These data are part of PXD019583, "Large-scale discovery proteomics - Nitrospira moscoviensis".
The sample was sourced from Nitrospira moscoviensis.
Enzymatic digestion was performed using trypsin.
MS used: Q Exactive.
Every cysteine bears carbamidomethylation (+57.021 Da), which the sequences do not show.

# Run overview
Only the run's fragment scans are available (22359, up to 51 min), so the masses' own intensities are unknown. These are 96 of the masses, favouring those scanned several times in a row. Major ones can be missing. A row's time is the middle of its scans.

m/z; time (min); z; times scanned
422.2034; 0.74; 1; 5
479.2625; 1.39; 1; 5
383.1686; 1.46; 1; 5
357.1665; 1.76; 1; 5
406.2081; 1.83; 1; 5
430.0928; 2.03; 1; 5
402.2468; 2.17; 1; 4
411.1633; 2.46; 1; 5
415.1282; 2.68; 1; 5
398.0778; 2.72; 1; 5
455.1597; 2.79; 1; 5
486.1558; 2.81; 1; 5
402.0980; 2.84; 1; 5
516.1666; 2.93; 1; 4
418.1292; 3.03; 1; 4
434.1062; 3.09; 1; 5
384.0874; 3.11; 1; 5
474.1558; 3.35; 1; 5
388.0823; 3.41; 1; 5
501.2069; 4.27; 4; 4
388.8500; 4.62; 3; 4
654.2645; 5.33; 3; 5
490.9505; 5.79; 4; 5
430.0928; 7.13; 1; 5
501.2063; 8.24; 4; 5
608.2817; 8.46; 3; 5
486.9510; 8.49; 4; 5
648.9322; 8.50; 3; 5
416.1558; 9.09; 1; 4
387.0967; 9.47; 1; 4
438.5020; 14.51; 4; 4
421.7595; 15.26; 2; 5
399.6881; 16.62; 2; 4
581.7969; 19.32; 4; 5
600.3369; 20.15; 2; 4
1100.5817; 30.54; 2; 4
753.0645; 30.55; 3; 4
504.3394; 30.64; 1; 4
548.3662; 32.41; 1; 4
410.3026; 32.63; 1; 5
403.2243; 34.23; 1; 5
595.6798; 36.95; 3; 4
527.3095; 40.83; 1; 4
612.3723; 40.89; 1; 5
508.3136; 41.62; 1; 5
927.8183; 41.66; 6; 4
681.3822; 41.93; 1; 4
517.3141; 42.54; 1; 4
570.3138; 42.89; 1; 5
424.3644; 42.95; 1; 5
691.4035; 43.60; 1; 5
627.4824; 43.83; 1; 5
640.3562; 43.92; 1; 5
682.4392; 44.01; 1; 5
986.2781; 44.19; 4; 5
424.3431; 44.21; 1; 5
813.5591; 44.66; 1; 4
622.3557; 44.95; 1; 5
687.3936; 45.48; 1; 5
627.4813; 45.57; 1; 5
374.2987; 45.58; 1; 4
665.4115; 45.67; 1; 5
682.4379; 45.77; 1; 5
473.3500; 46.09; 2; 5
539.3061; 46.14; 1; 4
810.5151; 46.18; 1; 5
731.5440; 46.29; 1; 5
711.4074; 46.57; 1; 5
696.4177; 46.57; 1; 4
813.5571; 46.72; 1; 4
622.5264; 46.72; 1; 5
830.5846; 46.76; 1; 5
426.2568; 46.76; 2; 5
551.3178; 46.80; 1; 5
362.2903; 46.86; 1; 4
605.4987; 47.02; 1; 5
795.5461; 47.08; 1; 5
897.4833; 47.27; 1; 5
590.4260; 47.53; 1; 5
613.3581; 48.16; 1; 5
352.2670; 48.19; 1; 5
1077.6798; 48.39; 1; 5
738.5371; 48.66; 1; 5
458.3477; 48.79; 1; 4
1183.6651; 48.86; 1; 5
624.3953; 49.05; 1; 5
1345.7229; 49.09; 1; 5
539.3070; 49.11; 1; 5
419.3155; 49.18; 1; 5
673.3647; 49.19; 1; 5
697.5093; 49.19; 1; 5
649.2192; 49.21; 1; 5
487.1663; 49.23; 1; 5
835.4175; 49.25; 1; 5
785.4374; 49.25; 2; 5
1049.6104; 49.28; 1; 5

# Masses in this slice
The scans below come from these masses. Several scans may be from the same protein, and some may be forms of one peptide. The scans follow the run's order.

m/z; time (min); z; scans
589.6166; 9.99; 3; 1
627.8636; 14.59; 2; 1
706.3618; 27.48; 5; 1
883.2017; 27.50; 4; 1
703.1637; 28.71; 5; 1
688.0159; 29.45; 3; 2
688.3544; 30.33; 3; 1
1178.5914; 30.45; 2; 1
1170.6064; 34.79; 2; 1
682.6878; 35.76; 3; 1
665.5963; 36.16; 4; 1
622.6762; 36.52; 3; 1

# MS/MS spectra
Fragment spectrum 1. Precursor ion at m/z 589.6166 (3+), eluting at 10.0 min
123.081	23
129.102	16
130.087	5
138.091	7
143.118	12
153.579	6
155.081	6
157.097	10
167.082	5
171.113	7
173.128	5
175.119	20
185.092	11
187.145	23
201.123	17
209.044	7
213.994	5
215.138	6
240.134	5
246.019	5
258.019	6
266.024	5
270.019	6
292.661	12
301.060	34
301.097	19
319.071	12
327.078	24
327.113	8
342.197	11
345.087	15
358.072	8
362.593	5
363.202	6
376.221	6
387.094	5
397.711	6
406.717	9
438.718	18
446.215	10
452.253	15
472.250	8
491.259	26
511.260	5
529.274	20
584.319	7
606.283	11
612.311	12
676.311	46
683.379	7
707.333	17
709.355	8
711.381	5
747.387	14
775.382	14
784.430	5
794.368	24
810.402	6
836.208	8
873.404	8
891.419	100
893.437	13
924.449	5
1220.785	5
ID: SRVEGM(+15.99)VTPSTDQSTR - very high
From: Lipoprotein (NITMOv2_1165, A0A0K2G9E7)
Marked peaks: internal PS-CO = 157.10 | internal PS-H2O = 167.08 | internal VT-CO = 173.13 | y1 = 175.12 | internal PS = 185.09 | internal VT = 201.12 | y3 = 363.20 | b8^2 = 438.72 | y8^2 = 446.22 | b4 = 472.25 | y4 = 491.26 | b5-H2O = 511.26 | b5 = 529.27 | y5 = 606.28 | b6-CH4SO = 612.31 | b6 = 676.31 | y6 = 707.33 | b7-CH4SO = 711.38 | a7 = 747.39 | b7 = 775.38 | y7 = 794.37 | y8-H2O = 873.40 | y8 = 891.42

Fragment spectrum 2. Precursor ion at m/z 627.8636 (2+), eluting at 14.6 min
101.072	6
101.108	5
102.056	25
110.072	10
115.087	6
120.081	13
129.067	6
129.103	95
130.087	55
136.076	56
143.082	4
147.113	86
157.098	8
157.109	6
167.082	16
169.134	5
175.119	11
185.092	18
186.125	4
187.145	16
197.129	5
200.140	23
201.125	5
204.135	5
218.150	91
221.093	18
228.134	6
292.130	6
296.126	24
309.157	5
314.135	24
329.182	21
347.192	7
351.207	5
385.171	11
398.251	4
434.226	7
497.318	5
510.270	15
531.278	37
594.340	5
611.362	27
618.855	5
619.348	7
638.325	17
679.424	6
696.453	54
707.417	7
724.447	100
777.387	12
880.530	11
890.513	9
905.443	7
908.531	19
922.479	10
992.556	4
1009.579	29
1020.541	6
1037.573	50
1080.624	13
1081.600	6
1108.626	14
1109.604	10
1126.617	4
ID: RLQVGGLPSEAK - very high
From: ATP synthase epsilon chain (atpC, A0A0K2G708)
Marked peaks: immonium Q = 101.07 | immonium K = 101.11 | immonium E = 102.06 | y1-H2O = 129.10 | y1-NH3 = 130.09 | y1 = 147.11 | internal VG = 157.10 | internal PS-H2O = 167.08 | internal PS = 185.09 | y2-H2O = 200.14 | y2-NH3 = 201.13 | y2 = 218.15 | internal QV = 228.13 | internal PSE-H2O = 296.13 | internal PSE = 314.14 | y3-H2O = 329.18 | y3 = 347.19 | internal PSEA = 385.17 | b3 = 398.25 | y4 = 434.23 | b4 = 497.32 | y5 = 531.28 | b6-NH3 = 594.34 | b6 = 611.36 | precursor-H2O^2 = 618.86 | precursor-NH3^2 = 619.35 | a7 = 696.45 | b7-NH3 = 707.42 | b7 = 724.45 | b9-H2O = 890.51 | b9 = 908.53 | a10 = 1009.58 | b10-NH3 = 1020.54 | b10 = 1037.57 | y11-NH3 = 1081.60

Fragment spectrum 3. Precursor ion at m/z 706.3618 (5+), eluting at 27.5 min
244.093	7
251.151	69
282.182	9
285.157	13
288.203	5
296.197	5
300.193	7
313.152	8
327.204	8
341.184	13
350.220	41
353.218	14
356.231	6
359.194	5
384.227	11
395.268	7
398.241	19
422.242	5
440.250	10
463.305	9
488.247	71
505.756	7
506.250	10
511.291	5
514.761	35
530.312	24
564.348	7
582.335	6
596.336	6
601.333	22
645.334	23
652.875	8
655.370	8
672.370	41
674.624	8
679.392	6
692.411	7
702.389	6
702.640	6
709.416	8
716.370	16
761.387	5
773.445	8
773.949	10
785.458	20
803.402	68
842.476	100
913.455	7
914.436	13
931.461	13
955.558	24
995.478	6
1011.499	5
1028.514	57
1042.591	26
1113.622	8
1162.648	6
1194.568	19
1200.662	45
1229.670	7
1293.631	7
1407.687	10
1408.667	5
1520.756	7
ID: LHVLTQGKDGIFM(+15.99)SWKDQQSALPQSADNQLR - high
From: Lipoprotein (NITMOv2_1165, A0A0K2G9E7)
Marked peaks: b2 = 251.15 | internal ALP = 282.18 | y2 = 288.20 | internal PQS = 313.15 | b3 = 350.22 | b4 = 463.31 | y9-H2O^2 = 505.76 | y9-NH3^2 = 506.25 | y9^2 = 514.76 | b5 = 564.35 | y5 = 645.33 | b12^2 = 655.37 | b6 = 692.41 | y6 = 716.37 | y7 = 803.40 | y8-H2O = 913.46 | y8-NH3 = 914.44 | y8 = 931.46 | y9 = 1028.51

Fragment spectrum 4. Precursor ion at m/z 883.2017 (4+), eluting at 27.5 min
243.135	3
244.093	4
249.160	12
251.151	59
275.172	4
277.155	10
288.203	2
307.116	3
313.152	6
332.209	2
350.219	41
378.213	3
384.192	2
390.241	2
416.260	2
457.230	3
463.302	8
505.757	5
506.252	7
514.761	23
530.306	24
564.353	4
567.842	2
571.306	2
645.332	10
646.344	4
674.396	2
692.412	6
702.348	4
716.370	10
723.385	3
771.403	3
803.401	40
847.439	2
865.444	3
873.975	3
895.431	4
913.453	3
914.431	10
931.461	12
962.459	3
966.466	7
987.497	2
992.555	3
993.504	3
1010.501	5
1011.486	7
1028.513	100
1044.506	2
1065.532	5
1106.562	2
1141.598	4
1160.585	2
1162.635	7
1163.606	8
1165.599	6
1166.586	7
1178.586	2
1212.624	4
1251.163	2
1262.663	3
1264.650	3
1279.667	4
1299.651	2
ID: LHVLTQGKDGIFM(+15.99)SWKDQQSALPQSADNQLR picked at isotope +2 - high
From: Lipoprotein (NITMOv2_1165, A0A0K2G9E7)
Marked peaks: internal DQ = 244.09 | b2 = 251.15 | y2 = 288.20 | internal PQS = 313.15 | b3-H2O = 332.21 | b3 = 350.22 | y3 = 416.26 | y8-H2O^2 = 457.23 | b4 = 463.30 | y9-H2O^2 = 505.76 | y9-NH3^2 = 506.25 | y9^2 = 514.76 | y4 = 530.31 | b5 = 564.35 | y10^2 = 571.31 | y5 = 645.33 | b6-H2O = 674.40 | b6 = 692.41 | y6 = 716.37 | y7 = 803.40 | b15^2 = 865.44 | y8-H2O = 913.45 | y8-NH3 = 914.43 | y8 = 931.46 | b9 = 992.56 | y9-H2O = 1010.50 | y9-NH3 = 1011.49 | y9 = 1028.51 | y10 = 1141.60 | y11 = 1212.62

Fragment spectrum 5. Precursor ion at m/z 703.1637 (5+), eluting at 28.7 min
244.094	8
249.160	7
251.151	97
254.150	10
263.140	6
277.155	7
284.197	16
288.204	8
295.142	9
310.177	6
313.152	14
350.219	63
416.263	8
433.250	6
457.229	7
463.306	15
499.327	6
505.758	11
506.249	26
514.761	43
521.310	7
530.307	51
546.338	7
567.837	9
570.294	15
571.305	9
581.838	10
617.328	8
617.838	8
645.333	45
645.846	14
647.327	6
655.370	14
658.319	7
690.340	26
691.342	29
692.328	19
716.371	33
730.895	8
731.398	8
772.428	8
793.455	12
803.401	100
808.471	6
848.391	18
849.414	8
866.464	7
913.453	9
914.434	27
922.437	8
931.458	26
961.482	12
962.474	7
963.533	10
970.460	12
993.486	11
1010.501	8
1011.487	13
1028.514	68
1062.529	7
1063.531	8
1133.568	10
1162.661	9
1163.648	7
Relative to scan 3, this peptide measures about 15.99 Da lighter. Shared peaks include that scan's b12^2, y2, y5, y6, y7, y8, y9 and y9^2.
ID: LHVLTQGKDGIFMSWKDQQSALPQSADNQLR - very high
From: Lipoprotein (NITMOv2_1165, A0A0K2G9E7)
Marked peaks: internal DQ = 244.09 | b2 = 251.15 | y2 = 288.20 | internal PQS-H2O = 295.14 | internal PQS = 313.15 | b3 = 350.22 | y3 = 416.26 | y8-H2O^2 = 457.23 | b4 = 463.31 | y9-H2O^2 = 505.76 | y9-NH3^2 = 506.25 | y9^2 = 514.76 | y4 = 530.31 | b5-H2O = 546.34 | y10^2 = 571.31 | b11^2 = 581.84 | y5 = 645.33 | b12^2 = 655.37 | y18^3 = 691.34 | y6 = 716.37 | y7 = 803.40 | y8-H2O = 913.45 | y8-NH3 = 914.43 | y8 = 931.46 | y9-H2O = 1010.50 | y9-NH3 = 1011.49 | y9 = 1028.51 | y30^3 = 1133.57 | b11 = 1162.66

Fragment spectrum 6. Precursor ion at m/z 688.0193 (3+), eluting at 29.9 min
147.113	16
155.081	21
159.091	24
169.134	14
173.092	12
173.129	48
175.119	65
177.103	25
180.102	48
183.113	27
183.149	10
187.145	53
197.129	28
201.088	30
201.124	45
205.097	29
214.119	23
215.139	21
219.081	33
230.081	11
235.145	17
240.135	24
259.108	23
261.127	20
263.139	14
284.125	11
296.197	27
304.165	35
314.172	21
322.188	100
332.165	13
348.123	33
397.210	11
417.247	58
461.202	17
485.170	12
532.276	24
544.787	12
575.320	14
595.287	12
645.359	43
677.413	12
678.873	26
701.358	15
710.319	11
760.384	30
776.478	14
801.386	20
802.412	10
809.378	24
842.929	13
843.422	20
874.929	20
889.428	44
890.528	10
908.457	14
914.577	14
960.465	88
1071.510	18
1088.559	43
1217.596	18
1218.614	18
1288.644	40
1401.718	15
ID: VTIM(+15.99)AEIAEKAEDIDIER - very high
From: ATP synthase epsilon chain (atpC, A0A0K2G708)
Marked peaks: internal AE-CO = 173.09 | a2 = 173.13 | y1 = 175.12 | b2-H2O = 183.11 | internal TI-CO = 187.15 | internal TI-H2O = 197.13 | internal AE = 201.09 | b2 = 201.12 | internal TI = 215.14 | internal M(+15.99)A = 219.08 | internal IM(+15.99) = 261.13 | b3-H2O = 296.20 | y2 = 304.17 | y5-H2O^2 = 314.17 | internal IM(+15.99)A = 332.17 | internal M(+15.99)AE = 348.12 | y3 = 417.25 | b5 = 532.28 | y9^2 = 544.79 | y5 = 645.36 | y12^2 = 701.36 | y6 = 760.38 | y15-CH4SO^2 = 842.93 | y15^2 = 874.93 | y7 = 889.43 | y8 = 960.47 | y9 = 1088.56 | y10 = 1217.60 | y11 = 1288.64 | y12 = 1401.72

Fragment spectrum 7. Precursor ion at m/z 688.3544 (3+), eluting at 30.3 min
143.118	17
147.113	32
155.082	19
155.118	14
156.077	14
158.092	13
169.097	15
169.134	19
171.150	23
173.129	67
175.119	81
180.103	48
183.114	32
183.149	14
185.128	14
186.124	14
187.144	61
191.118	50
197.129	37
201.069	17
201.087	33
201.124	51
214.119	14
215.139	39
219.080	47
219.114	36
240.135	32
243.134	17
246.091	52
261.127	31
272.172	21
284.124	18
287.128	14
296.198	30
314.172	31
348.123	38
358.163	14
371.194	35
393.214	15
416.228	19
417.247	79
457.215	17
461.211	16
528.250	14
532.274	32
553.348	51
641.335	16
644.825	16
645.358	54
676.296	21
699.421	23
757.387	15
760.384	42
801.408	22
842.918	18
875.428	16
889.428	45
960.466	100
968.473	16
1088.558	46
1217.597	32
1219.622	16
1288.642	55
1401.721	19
ID: VTIM(+15.99)AEIAEKAEDIDIER picked at isotope +1 - very high
From: ATP synthase epsilon chain (atpC, A0A0K2G708)
Marked peaks: y1-NH3 = 158.09 | a2 = 173.13 | y1 = 175.12 | b2-H2O = 183.11 | internal IA = 185.13 | internal TI-CO = 187.14 | internal TI-H2O = 197.13 | internal AE = 201.09 | b2 = 201.12 | internal TI = 215.14 | internal M(+15.99)A = 219.08 | internal EI = 243.13 | internal IM(+15.99) = 261.13 | b3-H2O = 296.20 | internal AEI = 314.17 | internal M(+15.99)AE = 348.12 | internal EDI = 358.16 | y3 = 417.25 | internal IM(+15.99)AE = 461.21 | y11^2 = 644.83 | y5 = 645.36 | y6 = 760.38 | y14^2 = 801.41 | y7 = 889.43 | y8 = 960.47 | y9 = 1088.56 | y10 = 1217.60 | y11 = 1288.64 | y12 = 1401.72

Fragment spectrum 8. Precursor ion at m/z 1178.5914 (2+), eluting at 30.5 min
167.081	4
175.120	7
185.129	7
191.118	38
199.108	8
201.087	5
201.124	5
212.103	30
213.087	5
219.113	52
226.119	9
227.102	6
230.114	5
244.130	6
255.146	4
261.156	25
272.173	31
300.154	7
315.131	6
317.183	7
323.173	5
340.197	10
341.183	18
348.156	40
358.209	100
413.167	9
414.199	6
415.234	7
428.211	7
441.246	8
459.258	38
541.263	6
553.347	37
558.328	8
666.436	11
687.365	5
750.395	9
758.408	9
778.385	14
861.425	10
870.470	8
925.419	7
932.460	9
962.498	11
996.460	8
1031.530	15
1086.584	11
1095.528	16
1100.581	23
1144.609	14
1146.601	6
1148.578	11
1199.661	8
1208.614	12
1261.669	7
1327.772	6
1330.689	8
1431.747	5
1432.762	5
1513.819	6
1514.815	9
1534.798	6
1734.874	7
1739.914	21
ID: IADQVNHM(+15.99)AVLWGFAEVTPNK - very high
From: ATP synthase epsilon chain (atpC, A0A0K2G708)
Marked peaks: b2 = 185.13 | y2-NH3 = 244.13 | y2 = 261.16 | b3 = 300.15 | internal ADQ = 315.13 | y3-H2O = 340.20 | y3-NH3 = 341.18 | internal FAE = 348.16 | y3 = 358.21 | internal ADQV = 414.20 | b4 = 428.21 | y4-H2O = 441.25 | y4 = 459.26 | y5 = 558.33 | y6 = 687.37 | a7 = 750.40 | y7 = 758.41 | b7 = 778.39 | b8-CH4SO = 861.43 | b8 = 925.42 | b9-CH4SO = 932.46 | y9 = 962.50 | b9 = 996.46 | b10-CH4SO = 1031.53 | b10 = 1095.53 | b11-CH4SO = 1144.61 | precursor-CH4SO^2 = 1146.60 | y10 = 1148.58 | b11 = 1208.61 | y11 = 1261.67 | b12-CH4SO = 1330.69 | b16-CH4SO = 1734.87

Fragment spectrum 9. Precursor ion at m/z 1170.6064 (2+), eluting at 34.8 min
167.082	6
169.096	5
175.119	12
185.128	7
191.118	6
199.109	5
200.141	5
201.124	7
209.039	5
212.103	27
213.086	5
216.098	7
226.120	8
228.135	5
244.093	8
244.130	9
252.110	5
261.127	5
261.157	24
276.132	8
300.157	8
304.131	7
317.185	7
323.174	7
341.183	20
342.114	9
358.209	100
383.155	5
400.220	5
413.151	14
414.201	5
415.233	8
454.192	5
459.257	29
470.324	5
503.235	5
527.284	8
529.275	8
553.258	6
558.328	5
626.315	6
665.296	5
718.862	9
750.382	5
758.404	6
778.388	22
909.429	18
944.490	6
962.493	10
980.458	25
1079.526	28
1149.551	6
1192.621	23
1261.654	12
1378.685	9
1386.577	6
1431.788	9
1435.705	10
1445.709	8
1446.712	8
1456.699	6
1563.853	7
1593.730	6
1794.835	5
Relative to scan 8, this peptide measures about 15.97 Da lighter. Recurring here: scan 8's b7, y2, y3, y4, y5, y7, y9 and y11. Shifted by that mass: scan 8's b8 to 909.43, b11 to 1192.62.
ID: IADQVNHMAVLWGFAEVTPNK - high
From: ATP synthase epsilon chain (atpC, A0A0K2G708)
Marked peaks: b2 = 185.13 | internal TP = 199.11 | internal QV-CO = 200.14 | internal VT = 201.12 | internal PN = 212.10 | internal DQ-CO = 216.10 | internal QV = 228.14 | internal DQ = 244.09 | y2-NH3 = 244.13 | internal NH = 252.11 | y2 = 261.16 | internal GFA = 276.13 | b3 = 300.16 | y3-NH3 = 341.18 | y3 = 358.21 | internal ADQV = 414.20 | y4 = 459.26 | b5 = 527.28 | y5 = 558.33 | y7 = 758.40 | b7 = 778.39 | b8 = 909.43 | y9-H2O = 944.49 | y9 = 962.49 | b9 = 980.46 | b10 = 1079.53 | b11 = 1192.62 | y11 = 1261.65 | b12 = 1378.69 | y13 = 1431.79 | b13 = 1435.71

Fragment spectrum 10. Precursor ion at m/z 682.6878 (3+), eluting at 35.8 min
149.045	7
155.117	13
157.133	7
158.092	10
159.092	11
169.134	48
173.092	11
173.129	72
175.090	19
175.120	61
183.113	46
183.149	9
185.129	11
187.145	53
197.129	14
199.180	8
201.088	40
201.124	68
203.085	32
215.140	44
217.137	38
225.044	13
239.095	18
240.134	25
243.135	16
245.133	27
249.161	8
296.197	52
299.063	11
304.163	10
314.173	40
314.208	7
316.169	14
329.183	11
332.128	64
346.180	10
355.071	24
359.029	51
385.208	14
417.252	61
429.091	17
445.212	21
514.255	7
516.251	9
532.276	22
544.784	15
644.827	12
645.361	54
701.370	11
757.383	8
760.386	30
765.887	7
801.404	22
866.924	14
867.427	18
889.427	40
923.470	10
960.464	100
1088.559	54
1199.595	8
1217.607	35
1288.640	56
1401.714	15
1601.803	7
Against scan 6, this peptide measures about 15.99 Da lighter. Recurring here: that scan's y6, y7, y8, y9, y9^2, y10, y11 and y12^2. Shifted by that mass, divided by the ion's charge: that scan's y15^2 to 866.92.
ID: VTIMAEIAEKAEDIDIER - very high
From: ATP synthase epsilon chain (atpC, A0A0K2G708)
Marked peaks: internal IA-CO = 157.13 | y1-NH3 = 158.09 | internal AE-CO = 173.09 | a2 = 173.13 | internal MA-CO = 175.09 | y1 = 175.12 | b2-H2O = 183.11 | internal IA = 185.13 | internal TI-CO = 187.15 | internal TI-H2O = 197.13 | internal AE = 201.09 | b2 = 201.12 | internal MA = 203.09 | internal TI = 215.14 | internal IM-CO = 217.14 | internal EI = 243.14 | internal IM = 245.13 | b3-H2O = 296.20 | y2 = 304.16 | y5-H2O^2 = 314.17 | b3 = 314.21 | internal IMA = 316.17 | internal AEK = 329.18 | internal MAE = 332.13 | internal TIM = 346.18 | internal AEIA = 385.21 | y3 = 417.25 | internal IMAE = 445.21 | y4 = 532.28 | y9^2 = 544.78 | y11^2 = 644.83 | y5 = 645.36 | y12^2 = 701.37 | y6 = 760.39 | y13^2 = 765.89 | y14^2 = 801.40 | y15^2 = 866.92 | y15^2 iso1 = 867.43 | y7 = 889.43 | y16^2 = 923.47 | y8 = 960.46 | y9 = 1088.56 | y10-H2O = 1199.60 | y10 = 1217.61 | y11 = 1288.64 | y14 = 1601.80

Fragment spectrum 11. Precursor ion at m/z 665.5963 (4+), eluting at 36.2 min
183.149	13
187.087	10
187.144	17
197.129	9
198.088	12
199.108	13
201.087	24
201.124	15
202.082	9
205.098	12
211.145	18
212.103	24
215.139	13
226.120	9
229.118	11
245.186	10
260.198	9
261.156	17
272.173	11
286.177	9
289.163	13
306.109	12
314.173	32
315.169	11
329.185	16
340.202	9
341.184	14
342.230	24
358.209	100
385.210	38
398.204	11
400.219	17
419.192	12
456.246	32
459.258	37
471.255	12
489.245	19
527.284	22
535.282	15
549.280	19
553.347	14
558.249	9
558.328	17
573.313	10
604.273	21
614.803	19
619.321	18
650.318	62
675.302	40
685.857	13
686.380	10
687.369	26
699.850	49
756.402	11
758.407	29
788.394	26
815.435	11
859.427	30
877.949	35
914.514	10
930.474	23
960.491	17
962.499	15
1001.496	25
Relative to scan 9, the neutral mass is about 319.16 Da heavier. Recurring here: scan 9's y2, y3, y4, y5, y7 and y9. Shifted by that mass: scan 9's b3 to 619.32 (b5 here).
ID: YRIADQVNHMAVLWGFAEVTPNK - very high
From: ATP synthase epsilon chain (atpC, A0A0K2G708)
Marked peaks: y2 = 261.16 | y3-H2O = 340.20 | y3-NH3 = 341.18 | y3 = 358.21 | y4 = 459.26 | b9^2 = 549.28 | y5 = 558.33 | b10^2 = 614.80 | b5 = 619.32 | b11^2 = 650.32 | y6 = 687.37 | b12^2 = 699.85 | b13^2 = 756.40 | y7 = 758.41 | b15^2 = 877.95 | b8 = 960.49 | y9 = 962.50

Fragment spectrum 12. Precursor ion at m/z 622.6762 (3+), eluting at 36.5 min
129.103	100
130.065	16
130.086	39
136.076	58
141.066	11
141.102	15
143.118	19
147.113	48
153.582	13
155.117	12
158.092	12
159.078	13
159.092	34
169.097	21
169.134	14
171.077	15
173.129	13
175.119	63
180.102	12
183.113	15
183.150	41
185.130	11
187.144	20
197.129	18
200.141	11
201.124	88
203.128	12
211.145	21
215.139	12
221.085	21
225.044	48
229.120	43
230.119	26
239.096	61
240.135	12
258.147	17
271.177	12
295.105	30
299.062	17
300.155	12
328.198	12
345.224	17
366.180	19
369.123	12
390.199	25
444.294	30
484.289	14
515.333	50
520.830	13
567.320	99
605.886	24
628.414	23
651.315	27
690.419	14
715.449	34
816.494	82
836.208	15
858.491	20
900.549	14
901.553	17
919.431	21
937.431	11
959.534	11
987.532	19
ID: DLHDGIGQTLTSLAVGLR - very high
From: histidine kinase (NITMOv2_3900, A0A0K2GI41)
Marked peaks: y1-NH3 = 158.09 | y1 = 175.12 | a2 = 201.12 | b2 = 229.12 | y2-NH3 = 271.18 | y3-NH3 = 328.20 | y3 = 345.22 | b3 = 366.18 | y4 = 444.29 | y5 = 515.33 | y6 = 628.41 | b6 = 651.32 | y7 = 715.45 | y8 = 816.49 | b9-H2O = 919.43 | b9 = 937.43

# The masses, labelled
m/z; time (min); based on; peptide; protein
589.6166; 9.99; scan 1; SRVEGM(+15.99)VTPSTDQSTR; Lipoprotein (A0A0K2G9E7)
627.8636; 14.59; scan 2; RLQVGGLPSEAK; atpC
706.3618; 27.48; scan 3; LHVLTQGKDGIFM(+15.99)SWKDQQSALPQSADNQLR; Lipoprotein (A0A0K2G9E7)
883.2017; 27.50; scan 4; LHVLTQGKDGIFM(+15.99)SWKDQQSALPQSADNQLR picked at isotope +2; Lipoprotein (A0A0K2G9E7)
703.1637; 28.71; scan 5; LHVLTQGKDGIFMSWKDQQSALPQSADNQLR; Lipoprotein (A0A0K2G9E7)
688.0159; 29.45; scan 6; VTIM(+15.99)AEIAEKAEDIDIER; atpC
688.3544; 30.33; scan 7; VTIM(+15.99)AEIAEKAEDIDIER picked at isotope +1; atpC
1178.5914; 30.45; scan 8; IADQVNHM(+15.99)AVLWGFAEVTPNK; atpC
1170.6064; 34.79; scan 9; IADQVNHMAVLWGFAEVTPNK; atpC
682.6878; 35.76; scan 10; VTIMAEIAEKAEDIDIER; atpC
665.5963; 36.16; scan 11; YRIADQVNHMAVLWGFAEVTPNK; atpC
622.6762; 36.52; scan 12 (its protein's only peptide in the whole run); DLHDGIGQTLTSLAVGLR; histidine kinase (A0A0K2GI41) (rests on one peptide)

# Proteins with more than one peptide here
- Scans 1, 3, 4 and 5: 2 peptides of Lipoprotein (NITMOv2_1165, A0A0K2G9E7). These scans cover residues 88-103 and 106-136 of its 145 residues.
- Scans 2, 6, 7, 8, 9, 10 and 11: 4 peptides of ATP synthase epsilon chain (atpC, A0A0K2G708). These scans cover residues 53-93 and 104-115 of its 141 residues.